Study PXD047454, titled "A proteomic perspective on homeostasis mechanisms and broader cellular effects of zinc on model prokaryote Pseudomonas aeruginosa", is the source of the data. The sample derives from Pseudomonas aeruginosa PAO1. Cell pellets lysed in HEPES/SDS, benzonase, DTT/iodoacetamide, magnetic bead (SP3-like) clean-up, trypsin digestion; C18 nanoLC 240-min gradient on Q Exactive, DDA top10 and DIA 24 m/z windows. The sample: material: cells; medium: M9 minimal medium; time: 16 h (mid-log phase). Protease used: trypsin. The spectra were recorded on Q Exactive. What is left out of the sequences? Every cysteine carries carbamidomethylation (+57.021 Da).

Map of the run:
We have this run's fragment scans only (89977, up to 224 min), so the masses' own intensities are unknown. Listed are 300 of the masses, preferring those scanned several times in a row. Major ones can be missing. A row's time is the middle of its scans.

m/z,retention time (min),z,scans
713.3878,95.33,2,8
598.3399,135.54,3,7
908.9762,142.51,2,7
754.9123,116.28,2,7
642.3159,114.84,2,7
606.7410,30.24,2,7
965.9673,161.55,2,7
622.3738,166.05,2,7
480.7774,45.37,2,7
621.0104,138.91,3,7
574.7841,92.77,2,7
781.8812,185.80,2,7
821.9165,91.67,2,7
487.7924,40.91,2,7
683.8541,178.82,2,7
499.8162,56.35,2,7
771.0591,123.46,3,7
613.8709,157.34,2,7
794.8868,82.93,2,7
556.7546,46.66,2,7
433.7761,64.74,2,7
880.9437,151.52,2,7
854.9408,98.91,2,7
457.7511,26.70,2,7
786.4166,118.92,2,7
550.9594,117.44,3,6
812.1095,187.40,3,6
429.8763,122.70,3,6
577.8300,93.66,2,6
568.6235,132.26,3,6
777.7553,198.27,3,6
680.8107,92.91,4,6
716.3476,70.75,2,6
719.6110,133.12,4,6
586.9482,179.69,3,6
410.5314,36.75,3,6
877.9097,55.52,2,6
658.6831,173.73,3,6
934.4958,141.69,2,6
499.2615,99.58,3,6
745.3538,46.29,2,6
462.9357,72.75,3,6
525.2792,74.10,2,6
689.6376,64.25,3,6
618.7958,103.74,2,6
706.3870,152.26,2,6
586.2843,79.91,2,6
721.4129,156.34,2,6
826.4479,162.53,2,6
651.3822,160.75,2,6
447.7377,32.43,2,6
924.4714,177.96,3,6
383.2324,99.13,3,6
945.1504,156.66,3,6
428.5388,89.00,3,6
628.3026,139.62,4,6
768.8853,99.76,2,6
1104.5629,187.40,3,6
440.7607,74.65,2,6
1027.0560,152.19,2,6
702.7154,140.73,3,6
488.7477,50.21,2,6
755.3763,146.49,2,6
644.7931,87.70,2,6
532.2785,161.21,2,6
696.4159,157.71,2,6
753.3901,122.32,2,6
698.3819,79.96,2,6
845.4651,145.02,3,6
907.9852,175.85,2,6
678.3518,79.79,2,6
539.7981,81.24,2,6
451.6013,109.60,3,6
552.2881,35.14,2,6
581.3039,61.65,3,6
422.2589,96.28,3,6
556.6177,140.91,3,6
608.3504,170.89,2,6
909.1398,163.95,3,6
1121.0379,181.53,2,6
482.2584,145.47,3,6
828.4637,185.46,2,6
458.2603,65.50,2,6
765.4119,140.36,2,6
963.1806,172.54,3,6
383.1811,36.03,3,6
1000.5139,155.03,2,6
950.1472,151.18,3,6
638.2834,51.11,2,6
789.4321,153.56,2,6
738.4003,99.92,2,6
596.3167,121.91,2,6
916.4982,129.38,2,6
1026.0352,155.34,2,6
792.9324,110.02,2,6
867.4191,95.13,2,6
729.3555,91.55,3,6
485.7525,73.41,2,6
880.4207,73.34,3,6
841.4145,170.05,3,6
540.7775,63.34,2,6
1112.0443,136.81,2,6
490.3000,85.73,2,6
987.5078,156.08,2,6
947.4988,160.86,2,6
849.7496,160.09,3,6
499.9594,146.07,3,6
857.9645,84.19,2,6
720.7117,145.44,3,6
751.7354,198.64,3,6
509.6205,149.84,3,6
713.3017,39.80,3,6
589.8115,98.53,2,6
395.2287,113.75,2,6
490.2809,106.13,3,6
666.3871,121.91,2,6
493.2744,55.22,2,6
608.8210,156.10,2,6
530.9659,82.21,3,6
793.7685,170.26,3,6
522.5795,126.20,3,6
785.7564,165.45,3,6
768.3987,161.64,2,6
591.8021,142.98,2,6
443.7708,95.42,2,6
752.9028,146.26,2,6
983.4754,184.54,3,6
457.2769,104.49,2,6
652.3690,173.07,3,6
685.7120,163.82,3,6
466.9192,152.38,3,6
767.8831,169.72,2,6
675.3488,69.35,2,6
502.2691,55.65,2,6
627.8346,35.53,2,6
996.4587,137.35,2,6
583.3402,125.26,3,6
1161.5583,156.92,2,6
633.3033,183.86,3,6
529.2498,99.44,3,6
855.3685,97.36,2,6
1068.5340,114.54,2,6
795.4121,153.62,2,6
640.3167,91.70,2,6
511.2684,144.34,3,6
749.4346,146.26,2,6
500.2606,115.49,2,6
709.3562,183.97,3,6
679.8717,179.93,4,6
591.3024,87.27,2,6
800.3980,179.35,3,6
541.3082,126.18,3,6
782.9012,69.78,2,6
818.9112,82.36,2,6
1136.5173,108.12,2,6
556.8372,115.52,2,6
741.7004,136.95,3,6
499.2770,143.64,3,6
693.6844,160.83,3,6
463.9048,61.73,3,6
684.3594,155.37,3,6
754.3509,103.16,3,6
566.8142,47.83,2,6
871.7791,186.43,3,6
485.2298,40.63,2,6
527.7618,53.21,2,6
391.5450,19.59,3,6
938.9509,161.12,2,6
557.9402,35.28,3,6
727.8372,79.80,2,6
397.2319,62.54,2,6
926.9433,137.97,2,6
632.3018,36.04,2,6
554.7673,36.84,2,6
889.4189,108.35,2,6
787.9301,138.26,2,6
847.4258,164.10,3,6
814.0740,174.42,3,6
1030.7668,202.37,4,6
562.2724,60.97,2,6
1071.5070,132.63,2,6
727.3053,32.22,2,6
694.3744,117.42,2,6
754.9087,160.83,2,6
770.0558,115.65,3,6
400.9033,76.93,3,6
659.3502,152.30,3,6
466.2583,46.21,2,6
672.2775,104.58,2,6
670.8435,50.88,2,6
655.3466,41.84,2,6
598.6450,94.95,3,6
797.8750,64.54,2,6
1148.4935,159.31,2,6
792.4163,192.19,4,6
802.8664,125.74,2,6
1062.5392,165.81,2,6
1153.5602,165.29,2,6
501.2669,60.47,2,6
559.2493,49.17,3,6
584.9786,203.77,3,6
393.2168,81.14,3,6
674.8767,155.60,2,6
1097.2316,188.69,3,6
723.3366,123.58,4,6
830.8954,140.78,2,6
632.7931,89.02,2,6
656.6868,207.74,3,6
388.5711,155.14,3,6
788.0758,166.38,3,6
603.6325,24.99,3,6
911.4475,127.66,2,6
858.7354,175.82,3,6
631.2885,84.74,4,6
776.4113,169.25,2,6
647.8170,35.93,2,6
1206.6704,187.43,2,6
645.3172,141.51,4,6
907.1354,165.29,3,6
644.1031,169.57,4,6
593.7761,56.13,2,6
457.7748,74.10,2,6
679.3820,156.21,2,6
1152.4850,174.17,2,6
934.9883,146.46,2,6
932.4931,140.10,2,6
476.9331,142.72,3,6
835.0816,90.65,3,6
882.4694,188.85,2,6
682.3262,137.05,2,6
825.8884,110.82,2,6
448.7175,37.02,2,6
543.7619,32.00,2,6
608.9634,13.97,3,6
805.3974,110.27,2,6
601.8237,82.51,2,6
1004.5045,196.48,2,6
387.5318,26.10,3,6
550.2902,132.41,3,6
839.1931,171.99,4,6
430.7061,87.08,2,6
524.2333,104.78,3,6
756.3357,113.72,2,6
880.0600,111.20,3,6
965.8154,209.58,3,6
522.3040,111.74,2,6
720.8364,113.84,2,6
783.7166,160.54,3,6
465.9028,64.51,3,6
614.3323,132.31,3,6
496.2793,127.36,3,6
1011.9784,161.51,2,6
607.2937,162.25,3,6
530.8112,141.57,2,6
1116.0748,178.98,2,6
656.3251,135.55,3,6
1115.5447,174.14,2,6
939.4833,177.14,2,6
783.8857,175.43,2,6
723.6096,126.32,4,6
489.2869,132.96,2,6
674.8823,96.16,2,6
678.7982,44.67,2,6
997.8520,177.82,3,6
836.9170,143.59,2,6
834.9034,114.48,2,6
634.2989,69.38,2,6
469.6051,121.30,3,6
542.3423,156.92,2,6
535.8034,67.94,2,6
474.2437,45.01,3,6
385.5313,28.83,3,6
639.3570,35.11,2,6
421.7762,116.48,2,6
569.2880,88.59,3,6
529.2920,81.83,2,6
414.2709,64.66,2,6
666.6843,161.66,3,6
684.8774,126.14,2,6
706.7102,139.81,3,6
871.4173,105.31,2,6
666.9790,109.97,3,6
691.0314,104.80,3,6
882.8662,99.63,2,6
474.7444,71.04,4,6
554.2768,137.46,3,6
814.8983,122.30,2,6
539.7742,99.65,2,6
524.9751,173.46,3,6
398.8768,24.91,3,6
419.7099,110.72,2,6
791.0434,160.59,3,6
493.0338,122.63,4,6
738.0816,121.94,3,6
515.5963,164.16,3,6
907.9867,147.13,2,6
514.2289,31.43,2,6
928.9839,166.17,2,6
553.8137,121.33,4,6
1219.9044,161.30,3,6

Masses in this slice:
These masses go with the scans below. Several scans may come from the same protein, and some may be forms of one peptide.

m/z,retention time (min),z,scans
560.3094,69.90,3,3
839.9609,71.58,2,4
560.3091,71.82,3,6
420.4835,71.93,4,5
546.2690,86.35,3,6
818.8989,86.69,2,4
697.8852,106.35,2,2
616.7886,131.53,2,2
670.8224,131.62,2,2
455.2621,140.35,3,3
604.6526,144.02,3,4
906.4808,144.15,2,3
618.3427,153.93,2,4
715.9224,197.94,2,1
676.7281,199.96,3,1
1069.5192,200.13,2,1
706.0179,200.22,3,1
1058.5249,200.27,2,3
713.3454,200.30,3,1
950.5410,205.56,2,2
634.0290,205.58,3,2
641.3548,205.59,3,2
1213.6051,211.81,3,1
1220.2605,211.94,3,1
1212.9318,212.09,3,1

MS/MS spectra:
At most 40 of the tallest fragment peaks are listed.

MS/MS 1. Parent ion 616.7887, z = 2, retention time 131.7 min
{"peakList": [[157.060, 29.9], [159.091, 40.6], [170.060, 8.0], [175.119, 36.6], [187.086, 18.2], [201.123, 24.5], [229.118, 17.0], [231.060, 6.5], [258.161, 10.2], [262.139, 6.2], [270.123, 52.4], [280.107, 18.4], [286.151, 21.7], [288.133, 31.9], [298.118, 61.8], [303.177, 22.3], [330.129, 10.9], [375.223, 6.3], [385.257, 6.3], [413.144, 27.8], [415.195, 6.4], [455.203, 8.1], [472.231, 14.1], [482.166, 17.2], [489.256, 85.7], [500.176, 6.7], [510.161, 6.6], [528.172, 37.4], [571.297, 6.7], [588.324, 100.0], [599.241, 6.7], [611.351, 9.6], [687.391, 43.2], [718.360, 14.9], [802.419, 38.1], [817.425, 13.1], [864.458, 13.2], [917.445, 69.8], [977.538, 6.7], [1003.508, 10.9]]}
Suggested sequence: EWDDVVWQR
Conf.: 0.99
Lower-ranked matches: none
From: Glucose-6-phosphate 1-dehydrogenase (zwf, O68282)
Matched peaks:
- y1, 175.119
- y2, 303.177
- y3, 489.256
- y4, 588.324
- y5, 687.391
- y6, 802.419
- y7, 917.445
- y2-NH3, 286.151
- y3-NH3, 472.231
- y4-NH3, 571.297
- b2-H2O, 298.118
- b3-H2O, 413.144
- b4-H2O, 528.172
- a2, 288.133
- internal DD, 231.060
- internal DDV, 330.129
- immonium W, 159.091
Likely interfering peptide: VEWVEVDLDK, charge 2, m/z 616.31; its peaks: b2 229.118, y2 262.139, y3 375.223, b3 415.195, y6 718.360, y7 817.425, y8 1003.508

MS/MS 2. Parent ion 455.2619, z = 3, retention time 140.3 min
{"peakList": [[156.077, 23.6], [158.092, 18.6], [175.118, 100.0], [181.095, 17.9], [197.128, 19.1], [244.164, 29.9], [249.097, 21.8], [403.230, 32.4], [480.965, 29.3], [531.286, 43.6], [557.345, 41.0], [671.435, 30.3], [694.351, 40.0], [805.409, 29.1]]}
Suggested sequence: KLFPALYQLDR
Conf.: 0.99
Lower-ranked matches: none
From: Glucose-6-phosphate 1-dehydrogenase (zwf, O68282)
Matched peaks:
- y1, 175.118
- y3, 403.230
- y4, 531.286
- y5, 694.351
- b5, 557.345
- y1-NH3, 158.092

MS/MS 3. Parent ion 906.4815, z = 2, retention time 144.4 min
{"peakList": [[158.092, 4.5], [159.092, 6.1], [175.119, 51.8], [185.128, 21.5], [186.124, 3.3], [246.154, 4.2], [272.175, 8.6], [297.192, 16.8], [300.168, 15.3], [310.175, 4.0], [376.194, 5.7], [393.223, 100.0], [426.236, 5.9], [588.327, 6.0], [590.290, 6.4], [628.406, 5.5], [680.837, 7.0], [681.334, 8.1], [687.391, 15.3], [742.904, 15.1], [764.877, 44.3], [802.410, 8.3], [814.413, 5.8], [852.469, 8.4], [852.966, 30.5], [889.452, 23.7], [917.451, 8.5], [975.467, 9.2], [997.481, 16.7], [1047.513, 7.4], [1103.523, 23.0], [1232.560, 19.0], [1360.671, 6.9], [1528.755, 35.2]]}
Compared with scan 1, the neutral mass is about 579.39 Da heavier. Shared peaks include scan 1's y1, y4, y5, y6 and y7.
Suggested sequence: LAVPAKEWDDVVWQR
Conf.: 0.90
Lower-ranked matches: none
From: Glucose-6-phosphate 1-dehydrogenase (zwf, O68282)
Matched peaks:
- y1, 175.119
- y4, 588.327
- y5, 687.391
- y6, 802.410
- y7, 917.451
- y8, 1103.523
- y9, 1232.560
- y10, 1360.671
- y10(2+), 680.837
- y12, 1528.755
- y12(2+), 764.877
- y13(2+), 814.413
- b2, 185.128
- y1-NH3, 158.092
- internal PAK, 297.192
- internal PAKE, 426.236
- immonium W, 159.092
- y10(2+)+i, 681.334

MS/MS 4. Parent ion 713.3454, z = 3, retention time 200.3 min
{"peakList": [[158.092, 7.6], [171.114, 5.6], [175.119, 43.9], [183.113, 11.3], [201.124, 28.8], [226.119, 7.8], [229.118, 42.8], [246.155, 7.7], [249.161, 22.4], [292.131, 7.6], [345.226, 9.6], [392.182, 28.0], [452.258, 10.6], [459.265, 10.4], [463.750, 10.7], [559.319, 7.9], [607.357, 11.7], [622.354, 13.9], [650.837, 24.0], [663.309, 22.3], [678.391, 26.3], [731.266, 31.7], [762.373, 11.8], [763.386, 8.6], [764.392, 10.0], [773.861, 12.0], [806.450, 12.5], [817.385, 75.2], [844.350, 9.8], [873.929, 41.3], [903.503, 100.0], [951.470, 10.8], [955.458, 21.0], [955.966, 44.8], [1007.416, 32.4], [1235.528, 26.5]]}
Suggested sequence: LDYLSMDFLDPQAYVGLR + a sodium ion in place of a proton (+21.982 Da) (site open)
Conf.: 0.90
Lower-ranked matches: none
From: Glucose-6-phosphate 1-dehydrogenase (zwf, O68282)
Matched peaks:
- y1, 175.119
- y3, 345.226
- y5, 607.357
- y6, 678.391
- y7, 806.450
- y8, 903.503
- y8(2+), 452.258
- y11(2+), 650.837
- y13(2+), 773.861
- y14(2+), 817.385
- y15(2+), 873.929
- y16(2+), 955.458
- b2, 229.118
- b3, 392.182
- b10, 1235.528
- y1-NH3, 158.092
- a2, 201.124
- internal GL, 171.114
- internal PQ, 226.119
- y16(2+)+i, 955.966

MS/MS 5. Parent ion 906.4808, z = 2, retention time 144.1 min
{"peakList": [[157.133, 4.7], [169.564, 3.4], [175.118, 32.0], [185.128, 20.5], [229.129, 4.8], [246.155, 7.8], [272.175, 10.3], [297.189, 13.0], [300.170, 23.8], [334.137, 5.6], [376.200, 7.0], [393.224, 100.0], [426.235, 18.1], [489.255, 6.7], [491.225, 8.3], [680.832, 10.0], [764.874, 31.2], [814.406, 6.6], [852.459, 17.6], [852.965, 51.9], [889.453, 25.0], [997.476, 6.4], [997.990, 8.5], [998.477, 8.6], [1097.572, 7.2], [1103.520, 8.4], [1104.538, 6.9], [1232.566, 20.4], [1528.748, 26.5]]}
Same precursor as scan 3 and at about the same time. Shared peaks include scan 3's b2, y1, y8, y9, y10(2+), y12, y12(2+) and y13(2+).
Suggested sequence: LAVPAKEWDDVVWQR
Conf.: 0.90
Lower-ranked matches: none
From: Glucose-6-phosphate 1-dehydrogenase (zwf, O68282)
Matched peaks:
- y1, 175.118
- y3, 489.255
- y8, 1103.520
- y9, 1232.566
- y10(2+), 680.832
- y12, 1528.748
- y12(2+), 764.874
- y13(2+), 814.406
- b2, 185.128
- a2, 157.133
- internal PAK, 297.189
- internal PAKE, 426.235

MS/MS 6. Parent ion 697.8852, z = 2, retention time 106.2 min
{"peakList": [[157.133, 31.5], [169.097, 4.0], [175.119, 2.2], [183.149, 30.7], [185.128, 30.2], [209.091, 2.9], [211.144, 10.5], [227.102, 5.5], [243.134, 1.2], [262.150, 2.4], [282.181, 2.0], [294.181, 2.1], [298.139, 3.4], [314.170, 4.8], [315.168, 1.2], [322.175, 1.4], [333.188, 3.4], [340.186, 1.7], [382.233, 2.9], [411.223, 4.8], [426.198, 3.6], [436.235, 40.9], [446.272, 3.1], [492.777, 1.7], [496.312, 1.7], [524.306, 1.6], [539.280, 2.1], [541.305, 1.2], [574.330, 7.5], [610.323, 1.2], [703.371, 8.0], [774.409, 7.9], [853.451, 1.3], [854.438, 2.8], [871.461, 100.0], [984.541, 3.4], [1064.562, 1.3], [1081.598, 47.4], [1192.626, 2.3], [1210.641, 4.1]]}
Suggested sequence: ALEPIPAEQLASR
Conf.: 0.99
Lower-ranked matches: none
From: Glucose-6-phosphate 1-dehydrogenase (zwf, O68282)
Matched peaks:
- y1, 175.119
- y2, 262.150
- y3, 333.188
- y4, 446.272
- y5, 574.330
- y6, 703.371
- y7, 774.409
- y8, 871.461
- y8(2+), 436.235
- y9, 984.541
- y9(2+), 492.777
- y10, 1081.598
- y10(2+), 541.305
- y11, 1210.641
- b2, 185.128
- b3, 314.170
- b4, 411.223
- b5, 524.306
- y8-H2O, 853.451
- y8-NH3, 854.438
- y10-NH3, 1064.562
- y11-H2O, 1192.626
- a2, 157.133
- a5, 496.312
- internal PA, 169.097
- internal PI-CO, 183.149
- internal EP-H2O, 209.091
- internal PI, 211.144
- internal EP, 227.102
- internal LE, 243.134
- internal IPA, 282.181
- internal PAE, 298.139
- internal LEP-H2O, 322.175
- internal LEP, 340.186
- internal PAEQ, 426.198
- internal PAEQL, 539.280

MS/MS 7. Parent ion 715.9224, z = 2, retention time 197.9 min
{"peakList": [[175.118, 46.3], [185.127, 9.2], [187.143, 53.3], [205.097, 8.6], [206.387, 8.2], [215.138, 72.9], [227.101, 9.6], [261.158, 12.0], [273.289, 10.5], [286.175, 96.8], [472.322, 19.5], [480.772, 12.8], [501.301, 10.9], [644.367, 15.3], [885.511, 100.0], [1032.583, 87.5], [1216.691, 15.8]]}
Suggested sequence: TLALFGALGDLALR
Conf.: 0.99
Lower-ranked matches: none
From: Glucose-6-phosphate 1-dehydrogenase (zwf, O68282)
Matched peaks:
- y1, 175.118
- y4, 472.322
- y6, 644.367
- y9, 885.511
- y10, 1032.583
- y12, 1216.691
- b2, 215.138
- b3, 286.175
- a2, 187.143
- internal LA, 185.127
- internal FG, 205.097
- internal LF, 261.158

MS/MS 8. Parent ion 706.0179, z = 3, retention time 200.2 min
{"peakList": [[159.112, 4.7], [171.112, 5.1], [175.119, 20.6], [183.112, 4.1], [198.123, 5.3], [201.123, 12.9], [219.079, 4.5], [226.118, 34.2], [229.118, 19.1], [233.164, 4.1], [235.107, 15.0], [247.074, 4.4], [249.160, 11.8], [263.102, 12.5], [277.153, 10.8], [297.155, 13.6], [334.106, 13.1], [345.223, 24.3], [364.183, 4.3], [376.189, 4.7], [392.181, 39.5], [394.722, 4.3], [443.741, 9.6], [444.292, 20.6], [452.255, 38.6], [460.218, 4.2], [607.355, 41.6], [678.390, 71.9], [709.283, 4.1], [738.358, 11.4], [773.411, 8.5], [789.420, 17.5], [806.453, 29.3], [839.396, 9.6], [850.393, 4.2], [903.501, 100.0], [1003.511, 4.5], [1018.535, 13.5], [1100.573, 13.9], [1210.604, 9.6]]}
Compared with scan 4, the neutral mass is about 21.98 Da lighter. The peaks in common include scan 4's b3, y1, y3, y5, y6, y7, y8 and y8(2+).
Suggested sequence: LDYLSMDFLDPQAYVGLR
Conf.: 0.99
Lower-ranked matches: none
From: Glucose-6-phosphate 1-dehydrogenase (zwf, O68282)
Matched peaks:
- y1, 175.119
- y3, 345.223
- y4, 444.292
- y5, 607.355
- y6, 678.390
- y7, 806.453
- y8, 903.501
- y8(2+), 452.255
- y9, 1018.535
- b2, 229.118
- b3, 392.181
- y7-NH3, 789.420
- y8-NH3(2+), 443.741
- a2, 201.123
- a3, 364.183
- internal GL, 171.112
- internal PQ-CO, 198.123
- internal SM, 219.079
- internal PQ, 226.118
- internal AY, 235.107
- internal MD, 247.074
- internal YL-CO, 249.160
- internal DF, 263.102
- internal YL, 277.153
- internal PQA, 297.155
- internal SMD, 334.106
- internal DFL, 376.189
- internal PQAY, 460.218

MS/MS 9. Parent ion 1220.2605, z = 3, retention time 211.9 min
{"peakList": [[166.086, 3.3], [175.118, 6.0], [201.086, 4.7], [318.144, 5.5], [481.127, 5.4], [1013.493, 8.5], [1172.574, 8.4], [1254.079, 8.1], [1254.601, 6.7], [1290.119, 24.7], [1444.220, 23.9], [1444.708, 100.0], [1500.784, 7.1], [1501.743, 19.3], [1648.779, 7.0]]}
Suggested sequence: none found

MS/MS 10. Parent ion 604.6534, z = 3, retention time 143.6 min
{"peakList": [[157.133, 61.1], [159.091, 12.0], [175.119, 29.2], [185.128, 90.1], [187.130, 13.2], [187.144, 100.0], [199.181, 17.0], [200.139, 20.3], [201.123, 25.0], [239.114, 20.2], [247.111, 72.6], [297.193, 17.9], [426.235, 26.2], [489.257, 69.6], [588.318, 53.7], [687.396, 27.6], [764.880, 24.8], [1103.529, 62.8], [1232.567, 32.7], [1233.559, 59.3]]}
The same neutral mass as scan 5, in a different charge state. The peaks in common include scan 5's b2, y1, y3, y8, y9 and y12(2+).
Suggested sequence: LAVPAKEWDDVVWQR
Conf.: 0.99
Lower-ranked matches: none
From: Glucose-6-phosphate 1-dehydrogenase (zwf, O68282)
Matched peaks:
- y1, 175.119
- y3, 489.257
- y5, 687.396
- y8, 1103.529
- y9, 1232.567
- y12(2+), 764.880
- b2, 185.128
- a2, 157.133
- internal AK, 200.139
- internal PAK, 297.193
- internal PAKE, 426.235
- immonium W, 159.091

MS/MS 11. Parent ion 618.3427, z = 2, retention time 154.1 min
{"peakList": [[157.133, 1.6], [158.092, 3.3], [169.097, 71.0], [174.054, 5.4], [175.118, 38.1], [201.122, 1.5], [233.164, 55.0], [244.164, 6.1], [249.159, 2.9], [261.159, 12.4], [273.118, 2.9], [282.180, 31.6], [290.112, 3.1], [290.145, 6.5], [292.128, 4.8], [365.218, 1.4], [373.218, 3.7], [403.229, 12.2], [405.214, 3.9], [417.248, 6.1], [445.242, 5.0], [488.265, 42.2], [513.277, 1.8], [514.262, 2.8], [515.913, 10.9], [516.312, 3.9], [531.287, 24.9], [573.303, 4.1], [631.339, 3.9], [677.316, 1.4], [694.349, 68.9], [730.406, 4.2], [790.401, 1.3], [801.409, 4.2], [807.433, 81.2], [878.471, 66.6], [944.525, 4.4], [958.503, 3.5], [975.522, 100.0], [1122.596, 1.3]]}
Against scan 2, this peptide measures about 128.09 Da lighter. Recurring here: scan 2's y1, y3, y4 and y5.
Suggested sequence: LFPALYQLDR
Conf.: 0.99
Lower-ranked matches: none
From: Glucose-6-phosphate 1-dehydrogenase (zwf, O68282)
Matched peaks:
- y1, 175.118
- y2, 290.145
- y3, 403.229
- y4, 531.287
- y5, 694.349
- y6, 807.433
- y7, 878.471
- y8, 975.522
- y8(2+), 488.265
- y9, 1122.596
- b2, 261.159
- y1-NH3, 158.092
- y2-NH3, 273.118
- y4-H2O, 513.277
- y4-NH3, 514.262
- y6-NH3, 790.401
- y8-NH3, 958.503
- a2, 233.164
- internal PA, 169.097
- internal PAL, 282.180
- internal YQ, 292.128
- internal LYQ, 405.214
- internal PALY, 445.242
- internal PALYQ, 573.303

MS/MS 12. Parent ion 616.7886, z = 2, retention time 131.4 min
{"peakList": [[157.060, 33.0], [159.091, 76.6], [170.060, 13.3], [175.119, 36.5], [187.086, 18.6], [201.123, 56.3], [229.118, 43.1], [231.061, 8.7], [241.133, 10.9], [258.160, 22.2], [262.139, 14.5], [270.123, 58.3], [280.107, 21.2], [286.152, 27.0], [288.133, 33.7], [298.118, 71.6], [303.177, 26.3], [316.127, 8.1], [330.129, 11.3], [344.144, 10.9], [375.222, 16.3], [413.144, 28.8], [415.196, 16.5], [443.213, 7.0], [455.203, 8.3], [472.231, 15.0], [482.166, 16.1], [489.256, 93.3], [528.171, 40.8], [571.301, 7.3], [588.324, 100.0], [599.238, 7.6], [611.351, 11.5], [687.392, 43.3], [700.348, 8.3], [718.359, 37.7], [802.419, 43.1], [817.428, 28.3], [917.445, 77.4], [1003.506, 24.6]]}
Same precursor as scan 1 and at about the same time. Shared peaks include scan 1's y1, y2, y3, y4, y5, y6 and y7.
Suggested sequence: EWDDVVWQR
Conf.: 0.99
Lower-ranked matches: none
From: Glucose-6-phosphate 1-dehydrogenase (zwf, O68282)
Matched peaks:
- y1, 175.119
- y2, 303.177
- y3, 489.256
- y4, 588.324
- y5, 687.392
- y6, 802.419
- y7, 917.445
- b2, 316.127
- y2-NH3, 286.152
- y3-NH3, 472.231
- y4-NH3, 571.301
- b2-H2O, 298.118
- b3-H2O, 413.144
- b4-H2O, 528.171
- a2, 288.133
- internal DD, 231.061
- internal DDV, 330.129
- immonium W, 159.091
Likely interfering peptide: VEWVEVDLDK, charge 2, m/z 616.31; its peaks: b2 229.118, y2 262.139, y3 375.222, b3 415.196, y6 718.359, y7 817.428, y8 1003.506

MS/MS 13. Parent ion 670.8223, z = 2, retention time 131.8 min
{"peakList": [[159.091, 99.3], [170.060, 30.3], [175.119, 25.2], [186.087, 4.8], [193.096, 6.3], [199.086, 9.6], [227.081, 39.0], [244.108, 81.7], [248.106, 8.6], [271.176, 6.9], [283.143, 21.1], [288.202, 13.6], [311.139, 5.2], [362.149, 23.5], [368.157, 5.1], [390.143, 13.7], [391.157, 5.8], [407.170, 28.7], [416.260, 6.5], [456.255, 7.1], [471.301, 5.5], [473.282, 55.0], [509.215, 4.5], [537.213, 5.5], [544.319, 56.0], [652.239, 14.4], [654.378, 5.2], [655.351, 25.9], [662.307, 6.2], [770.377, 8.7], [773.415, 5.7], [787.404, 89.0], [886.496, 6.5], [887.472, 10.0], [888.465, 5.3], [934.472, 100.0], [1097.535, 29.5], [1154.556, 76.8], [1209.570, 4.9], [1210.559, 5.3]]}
Suggested sequence: WGYFDQAGQLR
Conf.: 0.99
Lower-ranked matches: none
From: Glucose-6-phosphate 1-dehydrogenase (zwf, O68282)
Matched peaks:
- y1, 175.119
- y2, 288.202
- y3, 416.260
- y4, 473.282
- y5, 544.319
- y7, 787.404
- y8, 934.472
- y9, 1097.535
- y10, 1154.556
- b2, 244.108
- b3, 407.170
- y2-NH3, 271.176
- y4-NH3, 456.255
- y6-NH3, 655.351
- y7-NH3, 770.377
- precursor-NH3(2+), 662.307
- internal GQ, 186.087
- internal YF-CO, 283.143
- internal YF, 311.139
- internal GYF, 368.157
- internal FDQ, 391.157
- immonium W, 159.091

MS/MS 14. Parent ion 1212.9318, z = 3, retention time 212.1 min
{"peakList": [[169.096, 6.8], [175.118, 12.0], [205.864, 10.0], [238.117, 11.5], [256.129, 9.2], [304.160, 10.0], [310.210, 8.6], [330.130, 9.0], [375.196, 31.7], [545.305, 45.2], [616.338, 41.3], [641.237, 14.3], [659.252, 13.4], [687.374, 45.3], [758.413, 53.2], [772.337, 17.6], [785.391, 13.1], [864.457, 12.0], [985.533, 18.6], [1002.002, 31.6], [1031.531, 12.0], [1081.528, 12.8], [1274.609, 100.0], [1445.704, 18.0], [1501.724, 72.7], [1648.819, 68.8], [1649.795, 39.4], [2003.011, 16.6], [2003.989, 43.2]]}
Suggested sequence: EAVDDELPLVAYFATPASVFGGICENLAAAGLAER
Conf.: 0.90
Lower-ranked matches: none
From: Glucose-6-phosphate 1-dehydrogenase (zwf, O68282)
Matched peaks:
- y1, 175.118
- y2, 304.160
- y3, 375.196
- y5, 545.305
- y6, 616.338
- y7, 687.374
- y8, 758.413
- y10, 985.533
- y12, 1274.609
- y15, 1501.724
- y16, 1648.819
- y20, 2003.011
- y20(2+), 1002.002
- b6, 659.252
- b7, 772.337
- b10, 1081.528
- b6-H2O, 641.237
- internal PA, 169.096
- internal PAS-H2O, 238.117
- internal PAS, 256.129
- internal PLV, 310.210
- internal VDD, 330.130

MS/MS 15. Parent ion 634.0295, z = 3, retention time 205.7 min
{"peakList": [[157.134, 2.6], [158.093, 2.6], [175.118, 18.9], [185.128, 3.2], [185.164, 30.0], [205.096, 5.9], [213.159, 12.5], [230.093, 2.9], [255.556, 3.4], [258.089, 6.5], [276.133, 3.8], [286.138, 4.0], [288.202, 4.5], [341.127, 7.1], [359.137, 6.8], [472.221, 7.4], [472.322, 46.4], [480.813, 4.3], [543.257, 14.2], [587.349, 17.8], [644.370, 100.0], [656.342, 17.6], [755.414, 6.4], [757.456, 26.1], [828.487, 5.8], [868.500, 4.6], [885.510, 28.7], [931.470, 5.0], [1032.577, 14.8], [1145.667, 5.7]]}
Relative to scan 7, the neutral mass is about 469.24 Da heavier. Shared peaks include scan 7's y1, y4, y6, y9 and y10. Moved by the same mass: scan 7's b3 to 755.414 (b7 here).
Suggested sequence: VLPCTLALFGALGDLALR
Conf.: 0.99
Lower-ranked matches: none
From: Glucose-6-phosphate 1-dehydrogenase (zwf, O68282)
Matched peaks:
- y1, 175.118
- y2, 288.202
- y4, 472.322
- y5, 587.349
- y6, 644.370
- y7, 757.456
- y8, 828.487
- y9, 885.510
- y10, 1032.577
- y11, 1145.667
- b2, 213.159
- b7, 755.414
- b8, 868.500
- y1-NH3, 158.093
- a2, 185.164
- internal LA-CO, 157.134
- internal LA, 185.128
- internal FG, 205.096
- internal PC-CO, 230.093
- internal PC, 258.089
- internal FGA, 276.133
- internal LGD, 286.138
- internal PCT-H2O, 341.127
- internal PCT, 359.137
- internal LPCT, 472.221
- internal PCTLA, 543.257
- internal PCTLAL, 656.342

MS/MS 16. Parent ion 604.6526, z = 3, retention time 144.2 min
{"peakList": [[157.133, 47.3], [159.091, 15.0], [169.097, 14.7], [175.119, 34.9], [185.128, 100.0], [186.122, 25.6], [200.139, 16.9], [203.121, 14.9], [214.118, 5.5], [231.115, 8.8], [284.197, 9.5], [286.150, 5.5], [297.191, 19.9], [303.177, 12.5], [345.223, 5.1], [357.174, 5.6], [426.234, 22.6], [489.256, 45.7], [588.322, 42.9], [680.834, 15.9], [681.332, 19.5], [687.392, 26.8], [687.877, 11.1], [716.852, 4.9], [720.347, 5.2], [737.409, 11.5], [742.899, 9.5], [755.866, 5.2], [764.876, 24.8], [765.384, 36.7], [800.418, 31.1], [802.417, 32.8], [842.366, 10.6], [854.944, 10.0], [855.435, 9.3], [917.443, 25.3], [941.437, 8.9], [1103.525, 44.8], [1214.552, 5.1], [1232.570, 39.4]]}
Same precursor as scan 10. Shared peaks include scan 10's b2, y1, y3, y5, y8, y9 and y12(2+).
Suggested sequence: LAVPAKEWDDVVWQR
Conf.: 0.99
Lower-ranked matches: none
From: Glucose-6-phosphate 1-dehydrogenase (zwf, O68282)
Matched peaks:
- y1, 175.119
- y2, 303.177
- y3, 489.256
- y4, 588.322
- y5, 687.392
- y6, 802.417
- y7, 917.443
- y8, 1103.525
- y9, 1232.570
- y10(2+), 680.834
- y12(2+), 764.876
- b2, 185.128
- b3, 284.197
- y2-NH3, 286.150
- y9-H2O, 1214.552
- y12-H2O(2+), 755.866
- a2, 157.133
- internal PA, 169.097
- internal AK, 200.139
- internal PAK, 297.191
- internal PAKE, 426.234
- immonium W, 159.091
- y10(2+)+i, 681.332
- y12(2+)+i, 765.384

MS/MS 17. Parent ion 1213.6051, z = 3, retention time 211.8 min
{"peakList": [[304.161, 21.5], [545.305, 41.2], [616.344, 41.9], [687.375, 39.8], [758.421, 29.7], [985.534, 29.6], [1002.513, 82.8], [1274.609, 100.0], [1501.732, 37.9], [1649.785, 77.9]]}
Suggested sequence: EAVDDELPLVAYFATPASVFGGICENLAAAGLAER as its M+2 isotope
Conf.: 0.60
Lower-ranked matches: none
From: Glucose-6-phosphate 1-dehydrogenase (zwf, O68282), if the peptide is right
Matched peaks:
- y2, 304.161
- y5, 545.305
- y6, 616.344
- y7, 687.375
- y8, 758.421
- y10, 985.534
- y12, 1274.609
- y15, 1501.732

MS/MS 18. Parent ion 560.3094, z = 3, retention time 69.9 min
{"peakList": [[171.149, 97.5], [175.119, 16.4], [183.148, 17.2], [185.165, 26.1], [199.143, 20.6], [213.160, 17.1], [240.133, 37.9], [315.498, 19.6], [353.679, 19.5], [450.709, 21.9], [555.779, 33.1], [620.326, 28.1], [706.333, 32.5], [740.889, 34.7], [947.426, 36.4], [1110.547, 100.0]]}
Suggested sequence: VVLEKPIGHDLESSR
Conf.: 0.90
Lower-ranked matches: none
From: Glucose-6-phosphate 1-dehydrogenase (zwf, O68282)
Matched peaks:
- y1, 175.119
- y6, 706.333
- y8(2+), 450.709
- y10, 1110.547
- y10(2+), 555.779
- y13(2+), 740.889
- b2, 199.143
- a2, 171.149
- internal VL-CO, 185.165
- internal VL, 213.160

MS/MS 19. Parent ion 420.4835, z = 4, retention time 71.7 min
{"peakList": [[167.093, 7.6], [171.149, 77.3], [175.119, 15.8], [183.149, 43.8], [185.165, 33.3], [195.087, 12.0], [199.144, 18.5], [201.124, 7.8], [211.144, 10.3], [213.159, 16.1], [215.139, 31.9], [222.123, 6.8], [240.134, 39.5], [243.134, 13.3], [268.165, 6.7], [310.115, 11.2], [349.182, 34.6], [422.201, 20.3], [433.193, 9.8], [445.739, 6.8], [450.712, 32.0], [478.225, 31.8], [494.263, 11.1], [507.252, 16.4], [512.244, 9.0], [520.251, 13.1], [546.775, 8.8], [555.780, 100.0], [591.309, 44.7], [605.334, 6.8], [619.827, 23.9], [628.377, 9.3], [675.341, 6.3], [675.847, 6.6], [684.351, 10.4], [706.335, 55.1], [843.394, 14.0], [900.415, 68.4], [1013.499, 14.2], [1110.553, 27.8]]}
Same neutral mass as scan 18, at another charge, but 2 min later. Recurring here: scan 18's b2, y1, y6, y8(2+), y10 and y10(2+).
Suggested sequence: VVLEKPIGHDLESSR
Conf.: 0.99
Lower-ranked matches: none
From: Glucose-6-phosphate 1-dehydrogenase (zwf, O68282)
Matched peaks:
- y1, 175.119
- y3, 349.182
- y4, 478.225
- y5, 591.309
- y6, 706.335
- y7, 843.394
- y7(2+), 422.201
- y8, 900.415
- y8(2+), 450.712
- y9, 1013.499
- y9(2+), 507.252
- y10, 1110.553
- y10(2+), 555.780
- y11(2+), 619.827
- y12(2+), 684.351
- y13(3+), 494.263
- b2, 199.144
- y10-H2O(2+), 546.775
- y12-H2O(2+), 675.341
- a2, 171.149
- internal GH-CO, 167.093
- internal PI-CO, 183.149
- internal VL-CO, 185.165
- internal GH, 195.087
- internal PI, 211.144
- internal VL, 213.159
- internal LE-CO, 215.139
- internal LE, 243.134
- internal PIG, 268.165
- internal GHD, 310.115
- internal PIGHD, 520.251
- y12-H2O(2+)+i, 675.847

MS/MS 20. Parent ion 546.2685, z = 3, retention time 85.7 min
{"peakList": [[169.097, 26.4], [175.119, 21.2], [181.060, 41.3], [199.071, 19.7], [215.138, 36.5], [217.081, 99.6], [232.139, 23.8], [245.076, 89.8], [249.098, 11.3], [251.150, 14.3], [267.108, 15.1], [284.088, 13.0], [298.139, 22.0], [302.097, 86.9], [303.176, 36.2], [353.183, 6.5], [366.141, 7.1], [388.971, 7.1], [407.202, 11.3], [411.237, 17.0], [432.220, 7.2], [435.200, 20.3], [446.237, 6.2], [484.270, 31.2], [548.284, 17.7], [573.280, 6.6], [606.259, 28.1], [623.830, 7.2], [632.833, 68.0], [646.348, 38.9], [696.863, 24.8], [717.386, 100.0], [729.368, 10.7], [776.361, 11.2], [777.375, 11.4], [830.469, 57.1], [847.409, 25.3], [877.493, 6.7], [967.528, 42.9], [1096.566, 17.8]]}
Suggested sequence: DEGAPAEHLATLEQR
Conf.: 0.99
Lower-ranked matches: none
From: Glucose-6-phosphate 1-dehydrogenase (zwf, O68282)
Matched peaks:
- y1, 175.119
- y2, 303.176
- y3, 432.220
- y5, 646.348
- y6, 717.386
- y7, 830.469
- y8, 967.528
- y8(2+), 484.270
- y9, 1096.566
- y11(2+), 632.833
- y13(2+), 696.863
- b2, 245.076
- b3, 302.097
- y11-H2O(2+), 623.830
- b3-H2O, 284.088
- a2, 217.081
- internal AP, 169.097
- internal TL, 215.138
- internal EH-H2O, 249.098
- internal HL, 251.150
- internal EH, 267.108
- internal PAE, 298.139
- internal PAEH, 435.200
- internal PAEHL, 548.284

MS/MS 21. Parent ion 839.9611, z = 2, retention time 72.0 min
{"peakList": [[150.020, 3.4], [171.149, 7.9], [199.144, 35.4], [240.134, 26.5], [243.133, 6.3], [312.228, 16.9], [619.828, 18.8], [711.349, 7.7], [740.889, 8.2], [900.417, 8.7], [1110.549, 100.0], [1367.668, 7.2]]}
The same neutral mass as scan 18, in a different charge state, but 2 min later. The peaks in common include scan 18's b2, y10 and y13(2+).
Suggested sequence: VVLEKPIGHDLESSR
Conf.: 0.90
Lower-ranked matches: none
From: Glucose-6-phosphate 1-dehydrogenase (zwf, O68282)
Matched peaks:
- y8, 900.417
- y10, 1110.549
- y11(2+), 619.828
- y13(2+), 740.889
- b2, 199.144
- b3, 312.228
- a2, 171.149
- internal LE, 243.133

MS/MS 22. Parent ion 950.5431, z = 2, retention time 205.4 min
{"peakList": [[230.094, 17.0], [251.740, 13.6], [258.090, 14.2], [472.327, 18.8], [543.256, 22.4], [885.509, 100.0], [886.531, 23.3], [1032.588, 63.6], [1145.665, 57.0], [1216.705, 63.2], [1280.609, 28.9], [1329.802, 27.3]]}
The same neutral mass as scan 15, in a different charge state and at about the same time. Shared peaks include scan 15's y4, y9, y10 and y11.
Suggested sequence: VLPCTLALFGALGDLALR
Conf.: 0.90
Lower-ranked matches: none
From: Glucose-6-phosphate 1-dehydrogenase (zwf, O68282)
Matched peaks:
- y4, 472.327
- y9, 885.509
- y10, 1032.588
- y11, 1145.665
- y12, 1216.705
- y13, 1329.802
- internal PC-CO, 230.094
- internal PC, 258.090

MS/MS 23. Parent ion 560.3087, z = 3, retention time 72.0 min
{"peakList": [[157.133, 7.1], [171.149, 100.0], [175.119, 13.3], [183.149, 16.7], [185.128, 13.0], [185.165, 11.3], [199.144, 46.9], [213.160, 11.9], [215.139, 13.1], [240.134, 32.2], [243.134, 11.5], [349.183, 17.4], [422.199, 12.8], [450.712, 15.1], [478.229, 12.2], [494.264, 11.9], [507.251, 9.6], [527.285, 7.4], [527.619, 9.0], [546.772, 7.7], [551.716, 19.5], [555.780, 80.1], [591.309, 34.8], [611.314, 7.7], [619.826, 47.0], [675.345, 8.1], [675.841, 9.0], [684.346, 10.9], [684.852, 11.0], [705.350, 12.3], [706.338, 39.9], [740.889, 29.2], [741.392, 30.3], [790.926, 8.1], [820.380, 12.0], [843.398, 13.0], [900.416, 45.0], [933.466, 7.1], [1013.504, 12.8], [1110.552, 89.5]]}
The same neutral mass as scan 19, in a different charge state and at about the same time. The peaks in common include scan 19's y8(2+), y9, y9(2+), y10, y10(2+), y11(2+), y12(2+) and y13(3+).
Suggested sequence: VVLEKPIGHDLESSR
Conf.: 0.99
Lower-ranked matches: none
From: Glucose-6-phosphate 1-dehydrogenase (zwf, O68282)
Matched peaks:
- y1, 175.119
- y3, 349.183
- y4, 478.229
- y5, 591.309
- y6, 706.338
- y7, 843.398
- y7(2+), 422.199
- y8, 900.416
- y8(2+), 450.712
- y9, 1013.504
- y9(2+), 507.251
- y10, 1110.552
- y10(2+), 555.780
- y11(2+), 619.826
- y12(2+), 684.346
- y13(2+), 740.889
- y13(3+), 494.264
- y14(3+), 527.285
- b2, 199.144
- y10-H2O(2+), 546.772
- y11-NH3(2+), 611.314
- y12-H2O(2+), 675.345
- y12-NH3(2+), 675.841
- a2, 171.149
- internal VL-CO, 185.165
- internal VL, 213.160
- internal LE-CO, 215.139
- internal LE, 243.134
- y14(3+)+i, 527.619
- y12(2+)+i, 684.852
- y13(2+)+i, 741.392

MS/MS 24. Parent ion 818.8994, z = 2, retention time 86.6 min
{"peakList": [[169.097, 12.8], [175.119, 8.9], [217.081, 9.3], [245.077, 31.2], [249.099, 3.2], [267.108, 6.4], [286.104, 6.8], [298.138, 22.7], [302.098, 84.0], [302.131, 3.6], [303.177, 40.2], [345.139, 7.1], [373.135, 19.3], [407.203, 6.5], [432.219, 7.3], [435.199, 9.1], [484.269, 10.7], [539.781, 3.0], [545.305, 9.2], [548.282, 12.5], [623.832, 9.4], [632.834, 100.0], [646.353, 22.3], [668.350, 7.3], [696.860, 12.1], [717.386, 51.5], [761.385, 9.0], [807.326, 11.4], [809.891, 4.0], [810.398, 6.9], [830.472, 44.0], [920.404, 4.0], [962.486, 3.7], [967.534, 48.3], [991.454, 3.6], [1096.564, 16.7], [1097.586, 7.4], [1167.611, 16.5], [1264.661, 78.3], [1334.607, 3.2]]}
The same neutral mass as scan 20, at another charge. Shared peaks include scan 20's y5, y6, y7, y8, y8(2+), y9, y11(2+) and y13(2+).
Suggested sequence: DEGAPAEHLATLEQR
Conf.: 0.99
Lower-ranked matches: none
From: Glucose-6-phosphate 1-dehydrogenase (zwf, O68282)
Matched peaks:
- y1, 175.119
- y2, 303.177
- y3, 432.219
- y4, 545.305
- y5, 646.353
- y6, 717.386
- y7, 830.472
- y8, 967.534
- y8(2+), 484.269
- y9, 1096.564
- y10, 1167.611
- y11, 1264.661
- y11(2+), 632.834
- y12(2+), 668.350
- y13(2+), 696.860
- y14(2+), 761.385
- b2, 245.077
- b3, 302.098
- b4, 373.135
- b8, 807.326
- b9, 920.404
- b10, 991.454
- b13, 1334.607
- y9-H2O(2+), 539.781
- y11-H2O(2+), 623.832
- a2, 217.081
- a4, 345.139
- precursor-H2O(2+), 809.891
- internal AP, 169.097
- internal EH-H2O, 249.099
- internal EH, 267.108
- internal PAE, 298.138
- internal PAEH, 435.199
- internal PAEHL, 548.282
- precursor-H2O(2+)+i, 810.398

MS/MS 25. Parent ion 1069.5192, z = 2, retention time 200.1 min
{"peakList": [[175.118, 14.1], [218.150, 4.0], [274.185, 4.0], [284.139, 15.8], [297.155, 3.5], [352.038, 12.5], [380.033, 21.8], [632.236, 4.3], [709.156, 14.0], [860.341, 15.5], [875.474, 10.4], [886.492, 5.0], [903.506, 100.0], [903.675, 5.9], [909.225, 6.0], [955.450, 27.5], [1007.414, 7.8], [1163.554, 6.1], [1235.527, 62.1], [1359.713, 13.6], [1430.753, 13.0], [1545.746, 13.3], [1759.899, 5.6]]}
Suggested sequence: LDYLSMDFLDPQAYVGLR with a sodium ion in place of a proton (+21.982 Da) (unlocalised)
Conf.: 0.40
Lower-ranked matches: none
From: Glucose-6-phosphate 1-dehydrogenase (zwf, O68282), if the peptide is right
Matched peaks:
- y1, 175.118
- y8, 903.506
- b7, 860.341
- b8, 1007.414
- b10, 1235.527
- internal PQA, 297.155

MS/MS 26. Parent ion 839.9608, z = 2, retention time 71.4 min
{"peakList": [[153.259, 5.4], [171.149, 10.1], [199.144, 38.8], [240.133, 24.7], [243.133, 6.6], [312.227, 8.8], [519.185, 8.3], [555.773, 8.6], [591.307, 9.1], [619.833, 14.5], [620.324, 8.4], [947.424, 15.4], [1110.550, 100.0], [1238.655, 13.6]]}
The same precursor as scan 21. Recurring here: scan 21's b2, b3, y10 and y11(2+).
Suggested sequence: VVLEKPIGHDLESSR
Conf.: 0.90
Lower-ranked matches: none
From: Glucose-6-phosphate 1-dehydrogenase (zwf, O68282)
Matched peaks:
- y5, 591.307
- y10, 1110.550
- y10(2+), 555.773
- y11, 1238.655
- y11(2+), 619.833
- b2, 199.144
- b3, 312.227
- a2, 171.149
- internal LE, 243.133

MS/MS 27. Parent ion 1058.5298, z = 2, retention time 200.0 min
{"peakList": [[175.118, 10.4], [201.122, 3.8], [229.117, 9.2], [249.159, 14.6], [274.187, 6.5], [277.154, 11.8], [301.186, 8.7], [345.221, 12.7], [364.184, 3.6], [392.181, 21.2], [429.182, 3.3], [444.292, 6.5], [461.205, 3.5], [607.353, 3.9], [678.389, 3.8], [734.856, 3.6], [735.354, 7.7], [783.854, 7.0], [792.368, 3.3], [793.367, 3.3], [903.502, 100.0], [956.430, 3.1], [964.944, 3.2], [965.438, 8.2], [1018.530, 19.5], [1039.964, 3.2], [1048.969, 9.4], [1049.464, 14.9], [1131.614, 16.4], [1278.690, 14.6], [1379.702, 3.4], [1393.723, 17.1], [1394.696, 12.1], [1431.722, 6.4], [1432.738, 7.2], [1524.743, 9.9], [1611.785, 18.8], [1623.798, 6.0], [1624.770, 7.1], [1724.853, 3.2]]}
Same neutral mass as scan 8, in a different charge state and at about the same time. Shared peaks include scan 8's b3, y1, y3, y4, y5, y6, y8 and y9.
Suggested sequence: LDYLSMDFLDPQAYVGLR
Conf.: 0.90
Lower-ranked matches: none
From: Glucose-6-phosphate 1-dehydrogenase (zwf, O68282)
Matched peaks:
- y1, 175.118
- y3, 345.221
- y4, 444.292
- y5, 607.353
- y6, 678.389
- y8, 903.502
- y9, 1018.530
- y10, 1131.614
- y11, 1278.690
- y12, 1393.723
- y13, 1524.743
- y14, 1611.785
- y15, 1724.853
- b2, 229.117
- b3, 392.181
- a2, 201.122
- a3, 364.184
- internal YL-CO, 249.159
- internal YL, 277.154

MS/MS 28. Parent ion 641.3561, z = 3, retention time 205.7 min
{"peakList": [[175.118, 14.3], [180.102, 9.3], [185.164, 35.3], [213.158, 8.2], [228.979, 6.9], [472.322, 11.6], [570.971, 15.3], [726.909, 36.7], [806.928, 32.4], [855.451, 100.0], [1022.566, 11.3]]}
Suggested sequence: VLPCTLALFGALGDLALR plus a sodium ion in place of a proton (+21.982 Da), site not determined
Conf.: 0.40
Lower-ranked matches: none
From: Glucose-6-phosphate 1-dehydrogenase (zwf, O68282), if the peptide is right
Matched peaks:
- y1, 175.118
- y4, 472.322
- y14(2+), 726.909
- y15(2+), 806.928
- y16(2+), 855.451
- b2, 213.158
- a2, 185.164

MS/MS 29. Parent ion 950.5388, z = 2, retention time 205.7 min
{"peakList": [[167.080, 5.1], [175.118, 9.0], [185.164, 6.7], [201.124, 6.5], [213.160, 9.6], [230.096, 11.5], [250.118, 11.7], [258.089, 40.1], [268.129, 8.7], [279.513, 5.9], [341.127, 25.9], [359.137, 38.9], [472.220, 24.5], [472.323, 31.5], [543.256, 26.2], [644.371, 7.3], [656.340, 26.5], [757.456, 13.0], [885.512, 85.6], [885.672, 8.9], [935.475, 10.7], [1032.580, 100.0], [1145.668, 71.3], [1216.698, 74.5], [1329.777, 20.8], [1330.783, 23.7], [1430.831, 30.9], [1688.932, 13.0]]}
The same neutral mass as scan 15, in a different charge state and at about the same time. Shared peaks include scan 15's b2, y1, y4, y6, y7, y9, y10 and y11.
Suggested sequence: VLPCTLALFGALGDLALR
Conf.: 0.99
Lower-ranked matches: none
From: Glucose-6-phosphate 1-dehydrogenase (zwf, O68282)
Matched peaks:
- y1, 175.118
- y4, 472.323
- y6, 644.371
- y7, 757.456
- y9, 885.512
- y10, 1032.580
- y11, 1145.668
- y12, 1216.698
- y13, 1329.777
- y14, 1430.831
- b2, 213.160
- a2, 185.164
- internal PC-CO, 230.096
- internal PC, 258.089
- internal PCT-H2O, 341.127
- internal PCT, 359.137
- internal LPCT, 472.220
- internal PCTLA, 543.256
- internal PCTLAL, 656.340
- y13+i, 1330.783

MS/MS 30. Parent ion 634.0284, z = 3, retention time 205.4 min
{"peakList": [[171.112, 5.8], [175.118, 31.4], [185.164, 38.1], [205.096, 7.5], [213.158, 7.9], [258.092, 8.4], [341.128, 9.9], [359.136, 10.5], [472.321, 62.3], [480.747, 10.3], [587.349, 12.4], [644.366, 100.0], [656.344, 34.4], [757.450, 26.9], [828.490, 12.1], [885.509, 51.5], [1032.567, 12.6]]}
Same neutral mass as scan 29, in a different charge state and at about the same time. The peaks in common include scan 29's b2, y1, y4, y6, y7, y9 and y10.
Suggested sequence: VLPCTLALFGALGDLALR
Conf.: 0.99
Lower-ranked matches: none
From: Glucose-6-phosphate 1-dehydrogenase (zwf, O68282)
Matched peaks:
- y1, 175.118
- y4, 472.321
- y5, 587.349
- y6, 644.366
- y7, 757.450
- y8, 828.490
- y9, 885.509
- y10, 1032.567
- b2, 213.158
- a2, 185.164
- internal LG, 171.112
- internal FG, 205.096
- internal PCT-H2O, 341.128
- internal PCT, 359.136
- internal PCTLAL, 656.344

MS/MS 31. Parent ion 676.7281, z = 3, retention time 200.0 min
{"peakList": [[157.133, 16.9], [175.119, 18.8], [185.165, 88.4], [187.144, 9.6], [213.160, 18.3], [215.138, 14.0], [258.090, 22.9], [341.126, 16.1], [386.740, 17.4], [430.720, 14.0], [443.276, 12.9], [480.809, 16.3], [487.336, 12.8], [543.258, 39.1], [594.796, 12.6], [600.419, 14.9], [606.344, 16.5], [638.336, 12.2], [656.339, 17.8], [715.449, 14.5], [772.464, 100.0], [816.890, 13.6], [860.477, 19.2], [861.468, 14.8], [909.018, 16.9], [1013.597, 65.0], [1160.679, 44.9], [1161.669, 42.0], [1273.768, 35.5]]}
Relative to scan 22, the neutral mass is about 128.09 Da heavier. Shifted by that mass: scan 22's y4 to 600.419 (y5 here), y9 to 1013.597 (y10 here), y10 to 1160.679 (y11 here), y11 to 1273.768 (y12 here).
Suggested sequence: VLPCTLALFGALGDLALRK
Conf.: 0.99
Lower-ranked matches: none
From: Glucose-6-phosphate 1-dehydrogenase (zwf, O68282)
Matched peaks:
- y4, 487.336
- y5, 600.419
- y6, 715.449
- y7, 772.464
- y7(2+), 386.740
- y8(2+), 443.276
- y10, 1013.597
- y11, 1160.679
- y12, 1273.768
- b2, 213.160
- a2, 185.165
- internal TL-CO, 187.144
- internal TL, 215.138
- internal PC, 258.090
- internal PCTLA, 543.258
- internal PCTLAL, 656.339

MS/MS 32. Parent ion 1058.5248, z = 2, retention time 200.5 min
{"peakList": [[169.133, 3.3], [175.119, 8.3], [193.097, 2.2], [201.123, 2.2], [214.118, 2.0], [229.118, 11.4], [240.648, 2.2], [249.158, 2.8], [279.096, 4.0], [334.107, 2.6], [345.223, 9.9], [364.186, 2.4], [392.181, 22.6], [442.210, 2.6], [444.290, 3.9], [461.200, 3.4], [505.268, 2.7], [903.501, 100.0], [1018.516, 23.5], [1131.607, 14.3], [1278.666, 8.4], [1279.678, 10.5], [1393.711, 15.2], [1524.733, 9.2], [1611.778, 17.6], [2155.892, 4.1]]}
Same neutral mass as scan 8, at another charge and at about the same time. Recurring here: that scan's b2, b3, y1, y3, y4, y8 and y9.
Suggested sequence: LDYLSMDFLDPQAYVGLR
Conf.: 0.99
Lower-ranked matches: none
From: Glucose-6-phosphate 1-dehydrogenase (zwf, O68282)
Matched peaks:
- y1, 175.119
- y3, 345.223
- y4, 444.290
- y8, 903.501
- y9, 1018.516
- y10, 1131.607
- y11, 1278.666
- y12, 1393.711
- y13, 1524.733
- y14, 1611.778
- b2, 229.118
- b3, 392.181
- b4, 505.268
- a2, 201.123
- a3, 364.186
- internal DY, 279.096
- internal SMD, 334.107
- y11+i, 1279.678

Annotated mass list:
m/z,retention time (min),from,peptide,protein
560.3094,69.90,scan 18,VVLEKPIGHDLESSR,zwf
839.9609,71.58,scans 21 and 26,VVLEKPIGHDLESSR,zwf
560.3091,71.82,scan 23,VVLEKPIGHDLESSR,zwf
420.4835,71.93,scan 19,VVLEKPIGHDLESSR,zwf
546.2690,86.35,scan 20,DEGAPAEHLATLEQR,zwf
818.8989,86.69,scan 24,DEGAPAEHLATLEQR,zwf
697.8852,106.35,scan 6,ALEPIPAEQLASR,zwf
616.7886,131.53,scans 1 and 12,EWDDVVWQR,zwf
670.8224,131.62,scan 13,WGYFDQAGQLR,zwf
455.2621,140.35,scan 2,KLFPALYQLDR,zwf
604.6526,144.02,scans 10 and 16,LAVPAKEWDDVVWQR,zwf
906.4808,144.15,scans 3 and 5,LAVPAKEWDDVVWQR,zwf
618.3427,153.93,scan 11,LFPALYQLDR,zwf
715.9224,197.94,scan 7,TLALFGALGDLALR,zwf
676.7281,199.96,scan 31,VLPCTLALFGALGDLALRK,zwf
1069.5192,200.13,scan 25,LDYLSMDFLDPQAYVGLR with a sodium ion in place of a proton (+21.982 Da) (unlocalised) (only a guess),"zwf, if the peptide is right"
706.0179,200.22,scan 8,LDYLSMDFLDPQAYVGLR,zwf
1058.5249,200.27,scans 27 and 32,LDYLSMDFLDPQAYVGLR,zwf
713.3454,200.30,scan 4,"LDYLSMDFLDPQAYVGLR, carrying a sodium ion in place of a proton (+21.982 Da) at an undetermined site",zwf
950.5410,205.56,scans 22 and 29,VLPCTLALFGALGDLALR,zwf
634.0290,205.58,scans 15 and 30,VLPCTLALFGALGDLALR,zwf
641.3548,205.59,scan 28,VLPCTLALFGALGDLALR + a sodium ion in place of a proton (+21.982 Da) (site open) (only a guess),"zwf, if the peptide is right"
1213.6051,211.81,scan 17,EAVDDELPLVAYFATPASVFGGICENLAAAGLAER as its M+2 isotope (uncertain),"zwf, if the peptide is right"
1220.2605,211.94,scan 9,unknown,-
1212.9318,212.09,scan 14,EAVDDELPLVAYFATPASVFGGICENLAAAGLAER,zwf

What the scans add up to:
- Scans 1, 2, 3, 4, 5, 6, 7, 8, 10, 11, 12, 13, 14, 15, 16, 18, 19, 20, 21, 22, 23, 24, 26, 27, 29, 30, 31 and 32: 13 peptides of Glucose-6-phosphate 1-dehydrogenase (zwf, O68282). These scans cover residues 6-34, 50-64, 67-81, 86-138, 141-155, 221-231 and 268-280 of its 489 residues. Scans 17, 25 and 28 may belong here too.